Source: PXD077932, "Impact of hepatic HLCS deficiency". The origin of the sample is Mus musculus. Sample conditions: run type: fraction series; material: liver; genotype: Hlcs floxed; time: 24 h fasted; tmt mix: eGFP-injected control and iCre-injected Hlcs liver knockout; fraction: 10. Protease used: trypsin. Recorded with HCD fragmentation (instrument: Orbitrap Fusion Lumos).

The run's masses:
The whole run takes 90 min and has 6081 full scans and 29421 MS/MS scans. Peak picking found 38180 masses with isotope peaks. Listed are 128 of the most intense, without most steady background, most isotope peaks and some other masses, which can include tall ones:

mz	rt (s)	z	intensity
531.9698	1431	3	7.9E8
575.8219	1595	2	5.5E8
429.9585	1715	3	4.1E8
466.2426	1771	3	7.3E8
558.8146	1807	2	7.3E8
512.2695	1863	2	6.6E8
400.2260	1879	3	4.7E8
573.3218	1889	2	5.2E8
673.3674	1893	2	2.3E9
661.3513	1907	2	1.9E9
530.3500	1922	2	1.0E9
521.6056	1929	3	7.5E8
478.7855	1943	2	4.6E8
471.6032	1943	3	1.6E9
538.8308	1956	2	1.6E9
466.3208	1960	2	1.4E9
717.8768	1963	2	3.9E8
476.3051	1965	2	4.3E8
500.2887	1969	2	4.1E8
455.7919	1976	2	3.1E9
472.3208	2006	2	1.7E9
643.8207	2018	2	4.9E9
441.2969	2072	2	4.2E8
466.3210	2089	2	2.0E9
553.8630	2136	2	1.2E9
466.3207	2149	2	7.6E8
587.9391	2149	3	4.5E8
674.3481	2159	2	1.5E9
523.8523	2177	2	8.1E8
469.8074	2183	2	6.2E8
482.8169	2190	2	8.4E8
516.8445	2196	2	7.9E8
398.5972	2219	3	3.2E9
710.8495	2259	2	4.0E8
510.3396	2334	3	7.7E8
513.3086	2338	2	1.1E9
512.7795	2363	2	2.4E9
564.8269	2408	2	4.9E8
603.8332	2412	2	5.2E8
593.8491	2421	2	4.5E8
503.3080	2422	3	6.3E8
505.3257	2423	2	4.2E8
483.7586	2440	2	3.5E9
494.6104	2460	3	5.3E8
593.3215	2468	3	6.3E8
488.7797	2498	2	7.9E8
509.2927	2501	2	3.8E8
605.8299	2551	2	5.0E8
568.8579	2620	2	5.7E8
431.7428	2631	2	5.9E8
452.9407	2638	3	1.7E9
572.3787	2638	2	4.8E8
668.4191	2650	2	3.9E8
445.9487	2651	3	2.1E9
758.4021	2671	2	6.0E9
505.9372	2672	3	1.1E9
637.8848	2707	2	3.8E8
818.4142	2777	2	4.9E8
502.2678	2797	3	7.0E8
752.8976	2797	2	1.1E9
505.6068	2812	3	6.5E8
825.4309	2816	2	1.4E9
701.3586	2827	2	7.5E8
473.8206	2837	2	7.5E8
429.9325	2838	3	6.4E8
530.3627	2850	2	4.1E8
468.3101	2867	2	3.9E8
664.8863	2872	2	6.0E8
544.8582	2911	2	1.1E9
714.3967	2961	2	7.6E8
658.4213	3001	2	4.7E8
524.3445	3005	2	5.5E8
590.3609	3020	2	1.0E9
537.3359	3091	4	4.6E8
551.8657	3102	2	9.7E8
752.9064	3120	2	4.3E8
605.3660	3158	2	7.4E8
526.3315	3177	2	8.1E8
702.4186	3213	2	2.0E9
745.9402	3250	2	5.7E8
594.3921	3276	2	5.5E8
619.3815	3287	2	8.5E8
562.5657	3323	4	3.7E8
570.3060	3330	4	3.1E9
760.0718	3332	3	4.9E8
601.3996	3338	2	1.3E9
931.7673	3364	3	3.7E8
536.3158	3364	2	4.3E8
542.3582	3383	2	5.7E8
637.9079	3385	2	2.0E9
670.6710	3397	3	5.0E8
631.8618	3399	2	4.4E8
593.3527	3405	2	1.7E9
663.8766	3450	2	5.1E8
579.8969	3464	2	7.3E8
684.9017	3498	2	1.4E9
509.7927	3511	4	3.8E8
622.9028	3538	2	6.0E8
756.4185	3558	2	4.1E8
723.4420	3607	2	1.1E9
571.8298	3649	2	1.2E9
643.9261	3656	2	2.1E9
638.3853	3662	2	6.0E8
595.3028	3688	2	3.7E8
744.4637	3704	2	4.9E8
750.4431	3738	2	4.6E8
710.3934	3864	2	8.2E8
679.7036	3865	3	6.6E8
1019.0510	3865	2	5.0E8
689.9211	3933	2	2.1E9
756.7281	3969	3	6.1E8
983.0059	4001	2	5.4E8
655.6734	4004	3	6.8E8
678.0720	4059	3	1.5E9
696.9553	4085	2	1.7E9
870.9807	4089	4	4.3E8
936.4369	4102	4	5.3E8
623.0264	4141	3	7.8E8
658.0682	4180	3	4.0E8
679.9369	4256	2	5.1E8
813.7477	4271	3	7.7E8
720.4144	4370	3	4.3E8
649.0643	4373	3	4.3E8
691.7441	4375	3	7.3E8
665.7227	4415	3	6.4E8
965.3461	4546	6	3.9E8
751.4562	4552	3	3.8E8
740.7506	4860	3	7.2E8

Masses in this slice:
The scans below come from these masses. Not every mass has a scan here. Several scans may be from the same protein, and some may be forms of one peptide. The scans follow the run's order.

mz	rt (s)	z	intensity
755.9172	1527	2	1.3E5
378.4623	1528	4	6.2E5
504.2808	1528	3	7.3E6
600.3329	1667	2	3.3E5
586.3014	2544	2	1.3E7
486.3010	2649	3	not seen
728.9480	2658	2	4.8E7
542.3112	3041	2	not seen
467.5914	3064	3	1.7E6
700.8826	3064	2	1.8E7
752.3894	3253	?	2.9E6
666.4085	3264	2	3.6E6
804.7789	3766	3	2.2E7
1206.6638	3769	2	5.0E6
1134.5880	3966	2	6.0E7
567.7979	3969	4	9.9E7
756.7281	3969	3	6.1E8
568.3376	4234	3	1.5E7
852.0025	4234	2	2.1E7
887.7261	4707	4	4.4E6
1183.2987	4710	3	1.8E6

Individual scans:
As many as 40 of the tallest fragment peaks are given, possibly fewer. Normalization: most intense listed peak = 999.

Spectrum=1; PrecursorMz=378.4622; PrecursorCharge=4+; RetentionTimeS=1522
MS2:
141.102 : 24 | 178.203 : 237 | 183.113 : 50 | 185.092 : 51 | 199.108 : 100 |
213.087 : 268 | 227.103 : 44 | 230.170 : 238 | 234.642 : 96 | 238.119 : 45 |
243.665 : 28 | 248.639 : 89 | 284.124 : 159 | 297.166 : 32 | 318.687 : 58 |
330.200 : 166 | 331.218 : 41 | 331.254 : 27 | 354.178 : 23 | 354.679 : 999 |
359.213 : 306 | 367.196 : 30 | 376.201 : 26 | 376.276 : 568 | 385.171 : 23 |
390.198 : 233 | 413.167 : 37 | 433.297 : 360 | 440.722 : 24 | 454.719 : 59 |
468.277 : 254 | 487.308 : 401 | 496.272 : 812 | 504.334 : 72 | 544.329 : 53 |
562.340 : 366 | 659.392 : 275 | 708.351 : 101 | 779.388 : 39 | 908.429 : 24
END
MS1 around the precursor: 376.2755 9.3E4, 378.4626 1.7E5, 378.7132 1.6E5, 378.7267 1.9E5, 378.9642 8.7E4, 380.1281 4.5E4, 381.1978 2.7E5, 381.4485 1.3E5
Interpreted peaks: 354.679 b4²⁺, 496.272 b2, 376.276 y1, 487.308 y2-NH3, 359.213 b1, 213.087 int(PD), 468.277 a2, 230.170 intact tag, 390.198 b5²⁺, 284.124 int(PDA), 708.351 b4, 248.639 b2²⁺, 504.334 y2, 454.719 b6²⁺, 185.092 int(PD-CO), 331.218 a1, 779.388 b5, 413.167 int(PDAE), 297.166 b3²⁺, 908.429 b6
Ranking:
1. (tmt)-EHPDAEVQK(tmt)	99%
Source protein: Thiopurine S-methyltransferase (Tpmt, O55060)

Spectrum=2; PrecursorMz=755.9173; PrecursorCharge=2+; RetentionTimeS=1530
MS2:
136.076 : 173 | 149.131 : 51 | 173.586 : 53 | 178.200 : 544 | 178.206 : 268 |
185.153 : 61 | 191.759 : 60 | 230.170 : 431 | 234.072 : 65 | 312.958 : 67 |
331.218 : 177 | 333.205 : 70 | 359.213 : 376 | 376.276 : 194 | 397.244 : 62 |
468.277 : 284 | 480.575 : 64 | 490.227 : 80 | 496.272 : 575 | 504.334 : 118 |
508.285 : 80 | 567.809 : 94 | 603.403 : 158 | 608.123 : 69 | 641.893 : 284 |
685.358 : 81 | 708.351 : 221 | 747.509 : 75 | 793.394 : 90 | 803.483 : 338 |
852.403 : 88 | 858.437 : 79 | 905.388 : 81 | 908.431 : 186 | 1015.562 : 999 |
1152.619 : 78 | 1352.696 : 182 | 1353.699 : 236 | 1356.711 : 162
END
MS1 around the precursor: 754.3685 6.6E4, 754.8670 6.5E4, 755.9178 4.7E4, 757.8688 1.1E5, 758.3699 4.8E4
Same neutral mass as scan 1, in a different charge state and at about the same time. Recurring here: that scan's b1, b2, b4, b6, y1 and y2.
Interpreted peaks: 1015.562 y7, 496.272 b2, 230.170 intact tag, 359.213 b1, 803.483 y5, 468.277 a2, 708.351 b4, 376.276 y1, 908.431 b6, 331.218 a1, 603.403 y3, 504.334 y2, 567.809 y8-H2O²⁺, 508.285 y7²⁺, 1152.619 y8
Ranking:
1. (tmt)-EHPDAEVQK(tmt)	99%
Source protein: Thiopurine S-methyltransferase (Tpmt, O55060)

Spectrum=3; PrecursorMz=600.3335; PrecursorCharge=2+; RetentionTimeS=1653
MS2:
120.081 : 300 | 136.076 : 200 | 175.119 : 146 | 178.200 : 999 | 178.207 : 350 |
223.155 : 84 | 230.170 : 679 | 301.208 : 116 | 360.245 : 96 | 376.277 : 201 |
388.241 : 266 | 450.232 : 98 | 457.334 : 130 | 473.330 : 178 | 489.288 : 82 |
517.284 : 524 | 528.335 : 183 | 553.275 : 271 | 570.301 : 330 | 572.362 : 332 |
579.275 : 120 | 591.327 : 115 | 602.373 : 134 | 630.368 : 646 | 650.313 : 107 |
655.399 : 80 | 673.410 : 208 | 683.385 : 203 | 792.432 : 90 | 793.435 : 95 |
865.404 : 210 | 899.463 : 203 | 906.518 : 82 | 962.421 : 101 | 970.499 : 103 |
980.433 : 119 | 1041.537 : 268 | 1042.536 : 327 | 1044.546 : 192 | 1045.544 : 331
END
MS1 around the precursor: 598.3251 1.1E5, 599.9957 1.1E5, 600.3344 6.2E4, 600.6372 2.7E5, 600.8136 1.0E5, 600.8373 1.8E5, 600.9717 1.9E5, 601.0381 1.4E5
Interpreted peaks: 230.170 intact tag, 630.368 b4, 517.284 b3, 570.301 y6, 553.275 y6-NH3, 388.241 b2, 683.385 y7, 899.463 y9, 175.119 y1, 602.373 a4, 301.208 b1, 591.327 prec-H2O²⁺, 450.232 y9²⁺, 360.245 a2, 489.288 a3
Ranking:
1. (tmt)-ASELPPGSGR	99%
Source protein: FAD synthase (Flad1, Q8R123)

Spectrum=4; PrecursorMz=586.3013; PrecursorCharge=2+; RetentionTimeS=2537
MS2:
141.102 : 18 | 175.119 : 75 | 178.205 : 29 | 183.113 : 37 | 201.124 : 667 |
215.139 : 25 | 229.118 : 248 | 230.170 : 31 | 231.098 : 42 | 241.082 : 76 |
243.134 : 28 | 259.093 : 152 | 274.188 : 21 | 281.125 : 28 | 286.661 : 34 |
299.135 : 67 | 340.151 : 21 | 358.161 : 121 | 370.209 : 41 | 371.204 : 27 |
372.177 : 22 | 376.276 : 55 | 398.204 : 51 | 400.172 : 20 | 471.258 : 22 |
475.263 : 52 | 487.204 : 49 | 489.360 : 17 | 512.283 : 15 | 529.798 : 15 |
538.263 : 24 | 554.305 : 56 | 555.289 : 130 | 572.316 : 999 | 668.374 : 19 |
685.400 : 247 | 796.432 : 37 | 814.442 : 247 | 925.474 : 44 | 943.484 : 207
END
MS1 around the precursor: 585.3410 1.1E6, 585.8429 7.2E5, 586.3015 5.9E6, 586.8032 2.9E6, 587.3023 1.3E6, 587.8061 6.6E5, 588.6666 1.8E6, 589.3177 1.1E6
Interpreted peaks: 572.316 y5, 201.124 a2, 229.118 b2, 814.442 y7, 685.400 y6, 943.484 y8, 259.093 int(EE), 555.289 y5-NH3, 358.161 b3, 241.082 int(EE-H2O), 175.119 y1, 299.135 int(PSN), 554.305 y5-H2O, 475.263 y4, 398.204 int(PSNV), 487.204 b4, 925.474 y8-H2O, 231.098 int(EE-CO), 796.432 y7-H2O, 286.661 y5²⁺, 243.134 int(LE), 281.125 int(PSN-H2O), 371.204 y3-NH3, 215.139 int(LE-CO), 372.177 int(LEE), 274.188 y2, 340.151 b3-H2O, 668.374 y6-NH3
Ranking:
1. DLEEIPSNVR	99%
Source protein: Lon protease homolog 2, peroxisomal (Lonp2, Q9DBN5)

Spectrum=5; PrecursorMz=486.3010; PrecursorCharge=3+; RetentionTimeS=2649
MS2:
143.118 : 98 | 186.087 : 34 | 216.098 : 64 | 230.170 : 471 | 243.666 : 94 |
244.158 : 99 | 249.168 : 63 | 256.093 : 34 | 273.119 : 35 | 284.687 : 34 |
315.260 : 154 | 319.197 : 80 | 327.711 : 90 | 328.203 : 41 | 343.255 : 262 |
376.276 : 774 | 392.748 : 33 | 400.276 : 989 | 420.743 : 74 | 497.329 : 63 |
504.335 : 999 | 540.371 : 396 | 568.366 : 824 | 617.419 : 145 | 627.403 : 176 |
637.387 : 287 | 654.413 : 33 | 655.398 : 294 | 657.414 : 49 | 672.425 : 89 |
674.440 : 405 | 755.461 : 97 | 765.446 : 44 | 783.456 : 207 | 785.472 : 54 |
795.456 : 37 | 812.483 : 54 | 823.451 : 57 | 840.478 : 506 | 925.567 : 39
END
Interpreted peaks: 504.335 y2, 400.276 b2, 568.366 b4, 376.276 y1, 840.478 b7, 230.170 intact tag, 674.440 y4, 540.371 a4, 655.398 b5, 637.387 b5-H2O, 343.255 b1, 783.456 b6, 627.403 a5, 315.260 a1, 617.419 y3, 244.158 y2-NH3²⁺, 755.461 a6, 216.098 int(SQ), 497.329 b3, 823.451 b7-NH3, 785.472 y5-NH3, 812.483 a7, 657.414 y4-NH3, 765.446 b6-H2O, 273.119 int(SQG), 186.087 int(QG)
Ranking:
1. (tmt)-IGPASQGLQK(tmt)	99%
Source protein: Carbonic anhydrase 2 (Ca2, P00920)

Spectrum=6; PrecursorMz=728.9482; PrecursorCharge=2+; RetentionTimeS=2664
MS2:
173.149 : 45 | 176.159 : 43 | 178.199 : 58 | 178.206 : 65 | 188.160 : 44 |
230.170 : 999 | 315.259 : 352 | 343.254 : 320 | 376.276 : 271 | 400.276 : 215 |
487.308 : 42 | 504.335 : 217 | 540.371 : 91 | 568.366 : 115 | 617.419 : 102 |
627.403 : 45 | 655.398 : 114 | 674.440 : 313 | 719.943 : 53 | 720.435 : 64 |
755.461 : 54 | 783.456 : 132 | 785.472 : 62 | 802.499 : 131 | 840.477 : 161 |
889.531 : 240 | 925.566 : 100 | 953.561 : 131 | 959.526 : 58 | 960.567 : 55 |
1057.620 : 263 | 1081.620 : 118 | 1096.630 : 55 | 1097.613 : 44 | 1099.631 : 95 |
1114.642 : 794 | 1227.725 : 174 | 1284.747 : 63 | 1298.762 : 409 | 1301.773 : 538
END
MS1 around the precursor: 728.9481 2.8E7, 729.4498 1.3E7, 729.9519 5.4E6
Same neutral mass as scan 5, at another charge and at about the same time. The peaks in common include that scan's b4, b5, b6, b7, y1, y2, y3 and y4.
Interpreted peaks: 230.170 intact tag, 1114.642 y9, 315.259 a1, 343.254 b1, 674.440 y4, 376.276 y1, 1057.620 y8, 889.531 y6, 504.335 y2, 400.276 b2, 840.477 b7, 783.456 b6, 802.499 y5, 953.561 b8, 1081.620 b9, 568.366 b4, 655.398 b5, 617.419 y3, 925.566 a8, 540.371 a4, 720.435 prec-NH3²⁺, 785.472 y5-NH3, 1096.630 y9-H2O, 960.567 y7, 755.461 a6, 719.943 prec-H2O²⁺, 627.403 a5, 1097.613 y9-NH3, 487.308 y2-NH3
Ranking:
1. (tmt)-IGPASQGLQK(tmt)	99%
Source protein: Carbonic anhydrase 2 (Ca2, P00920)

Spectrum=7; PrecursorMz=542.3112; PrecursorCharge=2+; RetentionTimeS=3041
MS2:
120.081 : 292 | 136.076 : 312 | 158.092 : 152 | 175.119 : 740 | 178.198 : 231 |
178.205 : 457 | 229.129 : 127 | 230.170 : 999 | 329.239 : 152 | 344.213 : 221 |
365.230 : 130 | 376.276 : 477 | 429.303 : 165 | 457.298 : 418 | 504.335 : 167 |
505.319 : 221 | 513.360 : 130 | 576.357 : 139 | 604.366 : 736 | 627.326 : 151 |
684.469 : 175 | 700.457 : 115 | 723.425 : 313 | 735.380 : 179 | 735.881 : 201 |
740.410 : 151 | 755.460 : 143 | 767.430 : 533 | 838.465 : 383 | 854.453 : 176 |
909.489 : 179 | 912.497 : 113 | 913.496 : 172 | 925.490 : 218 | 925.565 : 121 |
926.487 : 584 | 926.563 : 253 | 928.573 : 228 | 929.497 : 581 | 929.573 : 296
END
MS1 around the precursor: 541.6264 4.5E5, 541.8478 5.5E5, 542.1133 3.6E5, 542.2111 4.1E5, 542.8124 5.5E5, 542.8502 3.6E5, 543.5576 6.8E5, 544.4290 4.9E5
Interpreted peaks: 230.170 intact tag, 175.119 y1, 604.366 b3, 767.430 b4, 457.298 b2, 838.465 b5, 136.076 imm(Y), 120.081 imm(F), 344.213 b1, 429.303 a2, 158.092 y1-NH3, 627.326 y5, 740.410 y6, 229.129 y2-NH3
Ranking:
1. (tmt)-NIFYAAR	99%
Source protein: Atlastin-2 (Atl2, Q6PA06)

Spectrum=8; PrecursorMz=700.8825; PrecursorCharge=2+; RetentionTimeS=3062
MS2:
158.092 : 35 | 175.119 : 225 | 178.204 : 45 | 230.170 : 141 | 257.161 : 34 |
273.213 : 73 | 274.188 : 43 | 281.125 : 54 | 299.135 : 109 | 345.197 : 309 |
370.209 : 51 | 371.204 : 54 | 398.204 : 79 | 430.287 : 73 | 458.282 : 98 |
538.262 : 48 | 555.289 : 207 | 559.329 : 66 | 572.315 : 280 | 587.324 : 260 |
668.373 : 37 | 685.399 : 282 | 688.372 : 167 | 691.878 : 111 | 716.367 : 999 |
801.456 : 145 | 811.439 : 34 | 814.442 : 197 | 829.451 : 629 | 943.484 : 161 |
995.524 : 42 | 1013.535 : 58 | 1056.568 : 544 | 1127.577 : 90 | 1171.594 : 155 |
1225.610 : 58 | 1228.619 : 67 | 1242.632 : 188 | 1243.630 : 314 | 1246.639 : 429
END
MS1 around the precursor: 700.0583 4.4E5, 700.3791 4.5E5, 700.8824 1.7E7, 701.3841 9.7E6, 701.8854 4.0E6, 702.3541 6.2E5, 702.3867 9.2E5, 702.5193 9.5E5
Compared with scan 4, the neutral mass is about 229.16 Da heavier. The peaks in common include scan 4's y1, y2, y5, y6, y7 and y8. Moved by the same mass: that scan's b2 to 458.282, b3 to 587.324, b4 to 716.367.
Interpreted peaks: 716.367 b4, 829.451 b5, 1056.568 y9, 345.197 b1, 685.399 y6, 572.315 y5, 587.324 b3, 175.119 y1, 555.289 y5-NH3, 814.442 y7, 688.372 a4, 943.484 y8, 801.456 a5, 230.170 intact tag, 691.878 prec-H2O²⁺, 299.135 int(PSN), 458.282 b2, 1127.577 b8, 398.204 int(PSNV), 430.287 a2, 559.329 a3, 1013.535 b7, 281.125 int(PSN-H2O), 371.204 y3-NH3, 274.188 y2, 995.524 b7-H2O, 668.373 y6-NH3, 158.092 y1-NH3, 811.439 b5-H2O, 257.161 y2-NH3
Ranking:
1. (tmt)-DLEEIPSNVR	99%
Source protein: Lon protease homolog 2, peroxisomal (Lonp2, Q9DBN5)

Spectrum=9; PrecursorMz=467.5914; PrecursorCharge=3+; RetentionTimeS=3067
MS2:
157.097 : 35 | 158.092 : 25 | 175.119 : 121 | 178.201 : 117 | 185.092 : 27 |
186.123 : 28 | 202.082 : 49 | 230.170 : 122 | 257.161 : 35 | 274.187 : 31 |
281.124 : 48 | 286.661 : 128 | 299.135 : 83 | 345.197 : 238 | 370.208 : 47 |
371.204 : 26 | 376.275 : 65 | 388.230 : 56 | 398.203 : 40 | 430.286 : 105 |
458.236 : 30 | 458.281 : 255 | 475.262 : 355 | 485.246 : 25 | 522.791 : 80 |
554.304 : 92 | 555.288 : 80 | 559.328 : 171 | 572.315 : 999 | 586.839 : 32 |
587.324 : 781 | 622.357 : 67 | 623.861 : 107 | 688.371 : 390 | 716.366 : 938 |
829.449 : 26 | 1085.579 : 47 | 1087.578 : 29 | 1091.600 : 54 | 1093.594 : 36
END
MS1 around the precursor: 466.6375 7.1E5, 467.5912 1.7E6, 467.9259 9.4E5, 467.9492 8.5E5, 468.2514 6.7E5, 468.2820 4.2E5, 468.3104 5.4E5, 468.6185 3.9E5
Same neutral mass as scan 8, at another charge and at about the same time. The peaks in common include scan 8's b1, b2, b3, b4, b5, y1, y2 and y5.
Interpreted peaks: 572.315 y5, 716.366 b4, 587.324 b3, 688.371 a4, 475.262 y4, 458.281 b2, 345.197 b1, 559.328 a3, 286.661 y5²⁺, 230.170 intact tag, 175.119 y1, 430.286 a2, 554.304 y5-H2O, 299.135 int(PSN), 555.288 y5-NH3, 388.230 y3, 202.082 int(SN), 281.124 int(PSN-H2O), 398.203 int(PSNV), 257.161 y2-NH3, 157.097 int(PS-CO), 274.187 y2, 458.236 y4-NH3, 185.092 int(PS), 371.204 y3-NH3, 829.449 b5, 158.092 y1-NH3
Ranking:
1. (tmt)-DLEEIPSNVR	99%
Source protein: Lon protease homolog 2, peroxisomal (Lonp2, Q9DBN5)

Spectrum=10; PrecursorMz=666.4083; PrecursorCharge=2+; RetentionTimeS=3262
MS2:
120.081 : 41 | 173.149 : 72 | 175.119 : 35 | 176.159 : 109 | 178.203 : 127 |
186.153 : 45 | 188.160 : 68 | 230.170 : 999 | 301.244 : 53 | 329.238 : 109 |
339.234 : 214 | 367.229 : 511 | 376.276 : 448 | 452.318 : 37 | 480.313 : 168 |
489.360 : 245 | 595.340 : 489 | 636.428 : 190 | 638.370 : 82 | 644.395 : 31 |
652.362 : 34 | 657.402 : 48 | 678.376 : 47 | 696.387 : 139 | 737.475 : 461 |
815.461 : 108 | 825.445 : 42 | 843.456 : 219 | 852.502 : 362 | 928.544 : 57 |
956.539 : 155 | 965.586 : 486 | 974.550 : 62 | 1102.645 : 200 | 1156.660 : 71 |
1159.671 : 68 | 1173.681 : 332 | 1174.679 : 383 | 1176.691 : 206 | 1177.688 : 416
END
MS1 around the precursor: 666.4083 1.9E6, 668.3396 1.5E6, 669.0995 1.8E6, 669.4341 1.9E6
Interpreted peaks: 230.170 intact tag, 367.229 b1, 595.340 b3, 965.586 y6, 737.475 y4, 376.276 y1, 852.502 y5, 489.360 y2, 843.456 b5, 339.234 a1, 636.428 y3, 480.313 b2, 956.539 b6, 696.387 b4, 815.461 a5, 928.544 a6, 657.402 prec-H2O²⁺, 678.376 b4-H2O, 825.445 b5-H2O, 120.081 imm(F), 452.318 a2
Ranking:
1. (tmt)-HLDTFLK(tmt)	99%
Source protein: Thiopurine S-methyltransferase (Tpmt, O55060)

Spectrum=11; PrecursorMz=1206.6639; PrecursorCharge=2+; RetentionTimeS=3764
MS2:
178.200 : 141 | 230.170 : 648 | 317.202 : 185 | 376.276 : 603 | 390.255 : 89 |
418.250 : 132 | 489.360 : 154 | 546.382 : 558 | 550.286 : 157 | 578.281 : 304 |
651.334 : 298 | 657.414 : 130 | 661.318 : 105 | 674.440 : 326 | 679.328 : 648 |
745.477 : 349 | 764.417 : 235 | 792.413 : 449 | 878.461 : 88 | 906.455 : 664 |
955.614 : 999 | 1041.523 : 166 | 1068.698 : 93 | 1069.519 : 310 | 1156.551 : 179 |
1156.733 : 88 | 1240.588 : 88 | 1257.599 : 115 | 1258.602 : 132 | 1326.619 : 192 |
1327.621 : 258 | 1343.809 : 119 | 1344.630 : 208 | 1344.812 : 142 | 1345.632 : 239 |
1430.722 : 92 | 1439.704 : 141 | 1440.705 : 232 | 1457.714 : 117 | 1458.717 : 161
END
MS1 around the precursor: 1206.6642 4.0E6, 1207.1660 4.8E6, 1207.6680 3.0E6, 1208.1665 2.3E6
Interpreted peaks: 955.614 y7, 906.455 b6, 230.170 intact tag, 679.328 b4, 376.276 y1, 546.382 y3, 792.413 b5, 745.477 y5, 674.440 y4, 1069.519 b7, 578.281 b3, 651.334 a4, 1327.621 b10-H2O iso1, 1345.632 b10 iso1, 764.417 a5, 1440.705 b11-H2O iso1, 1344.630 b10, 1326.619 b10-H2O, 317.202 b1, 1156.551 b8, 1041.523 a7, 1458.717 b11 iso1, 550.286 a3, 489.360 y2, 1344.812 y11 iso1, 1439.704 b11-H2O, 418.250 b2, 1258.602 b9 iso1, 657.414 y4-NH3, 1343.809 y11, 1457.714 b11, 1257.599 b9, 661.318 b4-H2O, 1068.698 y8, 390.255 a2, 878.461 a6
Ranking:
1. (tmt)-STC(cam)TINYSTSLPLAQGIK(tmt)	99%
Source protein: Alpha-aminoadipic semialdehyde dehydrogenase (Aldh7a1, Q9DBF1)

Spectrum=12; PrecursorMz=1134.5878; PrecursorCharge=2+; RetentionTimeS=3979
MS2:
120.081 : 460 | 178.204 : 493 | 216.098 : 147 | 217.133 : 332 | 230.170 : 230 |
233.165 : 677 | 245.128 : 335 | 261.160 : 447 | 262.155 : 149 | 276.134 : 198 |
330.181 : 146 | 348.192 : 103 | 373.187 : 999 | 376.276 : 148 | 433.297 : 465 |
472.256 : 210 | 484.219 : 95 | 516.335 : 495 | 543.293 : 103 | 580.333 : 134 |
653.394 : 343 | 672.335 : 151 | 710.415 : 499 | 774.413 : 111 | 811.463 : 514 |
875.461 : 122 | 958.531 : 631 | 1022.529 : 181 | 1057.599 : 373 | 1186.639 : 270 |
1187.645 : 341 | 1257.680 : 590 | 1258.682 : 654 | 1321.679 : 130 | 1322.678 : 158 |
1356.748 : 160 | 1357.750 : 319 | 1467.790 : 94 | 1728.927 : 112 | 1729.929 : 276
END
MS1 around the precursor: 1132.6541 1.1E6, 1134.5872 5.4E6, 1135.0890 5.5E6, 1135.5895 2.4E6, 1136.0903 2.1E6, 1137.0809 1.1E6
Interpreted peaks: 373.187 int(QPF), 233.165 a2, 1258.682 y10-CH4SO iso1, 958.531 y7-CH4SO, 1257.680 y10-CH4SO, 811.463 y6-CH4SO, 710.415 y5-CH4SO, 516.335 y3-CH4SO, 433.297 y2, 120.081 imm(F), 261.160 b2, 1057.599 y8-CH4SO, 653.394 y4-CH4SO, 1187.645 y9-CH4SO iso1, 1186.639 y9-CH4SO, 230.170 intact tag, 472.256 int(PFQV), 1022.529 y7, 1356.748 y11-CH4SO, 1322.678 y10 iso1, 672.335 int(PFQVAE), 376.276 y1, 330.181 b3-H2O, 580.333 y3, 1321.679 y10, 875.461 y6, 1728.927 y14-CH4SO, 774.413 y5, 543.293 int(PFQVA), 348.192 b3
Ranking:
1. FLSQPFQVAEVFTGHM(ox)GK(tmt)	99%
Source protein: ATP synthase F(1) complex catalytic subunit beta, mitochondrial (Atp5f1b, P56480)

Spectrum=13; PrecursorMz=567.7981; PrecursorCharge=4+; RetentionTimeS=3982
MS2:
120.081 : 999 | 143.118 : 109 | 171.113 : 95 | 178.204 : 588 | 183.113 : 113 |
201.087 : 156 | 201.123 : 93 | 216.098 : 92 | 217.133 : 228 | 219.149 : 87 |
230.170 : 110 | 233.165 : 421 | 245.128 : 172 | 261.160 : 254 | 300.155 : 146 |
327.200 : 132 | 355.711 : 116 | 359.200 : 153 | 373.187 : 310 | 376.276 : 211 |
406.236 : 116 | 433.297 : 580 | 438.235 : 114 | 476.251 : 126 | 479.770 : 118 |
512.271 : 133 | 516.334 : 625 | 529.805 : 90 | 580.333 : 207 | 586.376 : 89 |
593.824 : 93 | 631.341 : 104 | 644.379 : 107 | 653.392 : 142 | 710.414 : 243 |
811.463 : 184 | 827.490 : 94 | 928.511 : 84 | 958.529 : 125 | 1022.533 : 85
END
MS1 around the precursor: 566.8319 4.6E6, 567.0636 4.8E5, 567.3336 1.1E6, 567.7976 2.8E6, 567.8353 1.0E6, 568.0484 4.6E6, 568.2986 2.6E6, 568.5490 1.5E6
The same neutral mass as scan 12, at another charge and at about the same time. Shared peaks include that scan's b2, y1, y2, y3 and y7.
Interpreted peaks: 120.081 imm(F), 516.334 y3-CH4SO, 433.297 y2, 233.165 a2, 373.187 int(QPF), 261.160 b2, 710.414 y5-CH4SO, 376.276 y1, 580.333 y3, 811.463 y6-CH4SO, 359.200 y4²⁺, 300.155 int(VAE), 653.392 y4-CH4SO, 327.200 y4-CH4SO²⁺, 476.251 b4, 958.529 y7-CH4SO, 406.236 y6-CH4SO²⁺, 438.235 y6²⁺, 230.170 intact tag, 1022.533 y7
Ranking:
1. FLSQPFQVAEVFTGHM(ox)GK(tmt)	90%
Source protein: ATP synthase F(1) complex catalytic subunit beta, mitochondrial (Atp5f1b, P56480)

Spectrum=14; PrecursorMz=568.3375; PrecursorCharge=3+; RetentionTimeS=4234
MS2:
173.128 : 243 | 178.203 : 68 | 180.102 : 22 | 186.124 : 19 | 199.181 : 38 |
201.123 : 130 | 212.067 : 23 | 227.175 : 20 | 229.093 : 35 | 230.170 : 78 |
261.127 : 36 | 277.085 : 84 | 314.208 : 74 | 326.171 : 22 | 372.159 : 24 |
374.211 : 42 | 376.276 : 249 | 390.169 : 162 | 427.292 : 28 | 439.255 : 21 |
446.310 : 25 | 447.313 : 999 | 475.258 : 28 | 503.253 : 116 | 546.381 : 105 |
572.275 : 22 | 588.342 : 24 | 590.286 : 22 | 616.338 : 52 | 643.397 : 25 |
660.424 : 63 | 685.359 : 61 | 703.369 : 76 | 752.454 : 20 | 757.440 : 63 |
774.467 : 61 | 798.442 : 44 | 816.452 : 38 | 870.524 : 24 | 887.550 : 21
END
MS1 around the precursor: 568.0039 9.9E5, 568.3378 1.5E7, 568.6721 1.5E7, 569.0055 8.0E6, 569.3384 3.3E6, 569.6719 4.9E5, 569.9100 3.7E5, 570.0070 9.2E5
Interpreted peaks: 447.313 y2, 376.276 y1, 173.128 a2, 390.169 int(IM(ox)E), 201.123 b2, 503.253 int(LIM(ox)E), 546.381 y3, 277.085 int(M(ox)E), 230.170 intact tag, 703.369 b6, 314.208 b3, 757.440 y5-NH3, 660.424 y4, 774.467 y5, 685.359 b6-H2O, 798.442 b7-H2O, 374.211 int(LIM(ox)), 199.181 int(LI-CO), 816.452 b7, 261.127 int(IM(ox)), 229.093 int(NN), 427.292 b4, 643.397 y4-NH3, 372.159 int(IM(ox)E-H2O), 870.524 y6-NH3, 887.550 y6, 752.454 b7-CH4SO, 227.175 int(LI)
Ranking:
1. TVLIM(ox)ELINNVAK(tmt)	99%
Source protein: ATP synthase F(1) complex catalytic subunit beta, mitochondrial (Atp5f1b, P56480)

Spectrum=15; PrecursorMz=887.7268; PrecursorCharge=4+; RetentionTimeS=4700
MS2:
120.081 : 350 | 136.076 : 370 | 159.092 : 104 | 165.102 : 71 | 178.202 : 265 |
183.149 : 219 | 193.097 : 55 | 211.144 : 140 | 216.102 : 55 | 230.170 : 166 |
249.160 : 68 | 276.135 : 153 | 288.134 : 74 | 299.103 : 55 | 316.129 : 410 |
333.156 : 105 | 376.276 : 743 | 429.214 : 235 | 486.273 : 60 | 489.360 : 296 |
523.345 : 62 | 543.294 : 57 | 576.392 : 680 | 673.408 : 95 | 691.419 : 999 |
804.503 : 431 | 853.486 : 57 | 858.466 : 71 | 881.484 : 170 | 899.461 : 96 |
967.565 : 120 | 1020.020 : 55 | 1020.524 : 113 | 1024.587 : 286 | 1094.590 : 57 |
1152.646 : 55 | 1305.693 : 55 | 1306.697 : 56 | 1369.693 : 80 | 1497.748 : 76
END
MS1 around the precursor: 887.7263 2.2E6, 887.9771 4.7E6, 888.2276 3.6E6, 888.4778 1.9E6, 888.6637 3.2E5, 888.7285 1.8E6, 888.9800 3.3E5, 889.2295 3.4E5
Interpreted peaks: 691.419 y4, 376.276 y1, 576.392 y3, 804.503 y5, 316.129 b2, 136.076 imm(Y), 120.081 imm(F), 489.360 y2, 1024.587 y7, 429.214 b3, 183.149 int(PI-CO), 230.170 intact tag, 276.135 int(FQ), 211.144 int(PI), 967.565 y6, 1020.524 b17²⁺ iso1, 333.156 int(FQG), 159.092 imm(W), 673.408 y4-H2O, 288.134 a2, 486.273 int(PIFQ), 543.294 int(PIFQG), 1152.646 y8, 1020.020 b17²⁺
Ranking:
1. WELLQQM(ox)NVGTRPINLEPIFQGYIDSLK(tmt)	85%
Source protein: Keratin, type II cytoskeletal 2 epidermal (KRT2, P35908, Homo sapiens) (or a close relative), a common contaminant

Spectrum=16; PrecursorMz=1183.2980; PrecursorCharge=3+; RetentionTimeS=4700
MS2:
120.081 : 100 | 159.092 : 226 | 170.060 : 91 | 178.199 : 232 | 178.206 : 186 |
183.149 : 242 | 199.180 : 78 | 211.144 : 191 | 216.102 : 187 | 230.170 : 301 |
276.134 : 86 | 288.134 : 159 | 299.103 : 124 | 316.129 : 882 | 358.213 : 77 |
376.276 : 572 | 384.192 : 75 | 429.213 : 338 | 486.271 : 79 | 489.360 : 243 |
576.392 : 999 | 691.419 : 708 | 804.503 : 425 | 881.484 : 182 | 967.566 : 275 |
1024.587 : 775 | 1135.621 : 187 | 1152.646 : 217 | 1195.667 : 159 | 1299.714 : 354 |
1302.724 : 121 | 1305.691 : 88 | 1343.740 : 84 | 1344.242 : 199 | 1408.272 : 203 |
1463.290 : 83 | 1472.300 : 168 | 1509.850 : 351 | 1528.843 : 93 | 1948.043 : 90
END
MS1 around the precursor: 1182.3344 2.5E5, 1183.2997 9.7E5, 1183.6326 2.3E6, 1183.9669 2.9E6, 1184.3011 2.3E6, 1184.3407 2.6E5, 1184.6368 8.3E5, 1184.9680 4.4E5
Same neutral mass as scan 15, in a different charge state and at about the same time. Recurring here: that scan's y1, y2, y3, y4, y5, y6, y7 and y8.
Interpreted peaks: 576.392 y3, 316.129 b2, 1024.587 y7, 691.419 y4, 376.276 y1, 804.503 y5, 1299.714 y9, 1509.850 y11, 429.213 b3, 230.170 intact tag, 967.566 y6, 489.360 y2, 183.149 int(PI-CO), 159.092 imm(W), 1152.646 y8, 211.144 int(PI), 1135.621 y8-NH3, 288.134 a2, 1195.667 y19²⁺, 120.081 imm(F), 276.134 int(FQ), 486.271 int(PIFQ), 358.213 int(PIF)
Ranking:
1. WELLQQM(ox)NVGTRPINLEPIFQGYIDSLK(tmt)	90%
Source protein: Keratin, type II cytoskeletal 2 epidermal (KRT2, P35908, Homo sapiens) (or a close relative), a common contaminant

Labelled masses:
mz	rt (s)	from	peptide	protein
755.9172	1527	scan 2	(tmt)-EHPDAEVQK(tmt)	Tpmt
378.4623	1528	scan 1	(tmt)-EHPDAEVQK(tmt)	Tpmt
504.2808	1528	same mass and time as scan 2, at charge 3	(tmt)-EHPDAEVQK(tmt)	Tpmt
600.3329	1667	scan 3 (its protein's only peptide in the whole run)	(tmt)-ASELPPGSGR	Flad1 (rests on one peptide)
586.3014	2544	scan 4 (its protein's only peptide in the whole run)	DLEEIPSNVR	Lonp2 (rests on one peptide)
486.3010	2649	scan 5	(tmt)-IGPASQGLQK(tmt)	Ca2
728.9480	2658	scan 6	(tmt)-IGPASQGLQK(tmt)	Ca2
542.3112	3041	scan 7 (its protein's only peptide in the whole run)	(tmt)-NIFYAAR	Atl2 (rests on one peptide)
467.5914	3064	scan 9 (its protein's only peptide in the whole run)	(tmt)-DLEEIPSNVR	Lonp2 (rests on one peptide)
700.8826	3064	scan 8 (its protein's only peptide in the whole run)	(tmt)-DLEEIPSNVR	Lonp2 (rests on one peptide)
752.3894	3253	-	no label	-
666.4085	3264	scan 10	(tmt)-HLDTFLK(tmt)	Tpmt
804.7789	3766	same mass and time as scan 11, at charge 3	(tmt)-STC(cam)TINYSTSLPLAQGIK(tmt)	Aldh7a1
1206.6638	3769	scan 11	(tmt)-STC(cam)TINYSTSLPLAQGIK(tmt)	Aldh7a1
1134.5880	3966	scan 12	FLSQPFQVAEVFTGHM(ox)GK(tmt)	Atp5f1b
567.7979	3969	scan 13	FLSQPFQVAEVFTGHM(ox)GK(tmt)	Atp5f1b
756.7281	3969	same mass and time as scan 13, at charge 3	FLSQPFQVAEVFTGHM(ox)GK(tmt)	Atp5f1b
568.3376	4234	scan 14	TVLIM(ox)ELINNVAK(tmt)	Atp5f1b
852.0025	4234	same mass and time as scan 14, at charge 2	TVLIM(ox)ELINNVAK(tmt)	Atp5f1b
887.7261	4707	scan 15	WELLQQM(ox)NVGTRPINLEPIFQGYIDSLK(tmt)	KRT2 of Homo sapiens (or a close relative), a contaminant
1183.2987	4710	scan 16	WELLQQM(ox)NVGTRPINLEPIFQGYIDSLK(tmt)	KRT2 of Homo sapiens (or a close relative), a contaminant

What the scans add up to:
- Scans 1, 2 and 10: 2 peptides of Thiopurine S-methyltransferase (Tpmt, O55060). These scans cover residues 7-15 and 47-53 of its 240 residues.
- Scans 12, 13 and 14: 2 peptides of ATP synthase F(1) complex catalytic subunit beta, mitochondrial (Atp5f1b, P56480). These scans cover residues 213-225 and 463-480 of its 529 residues.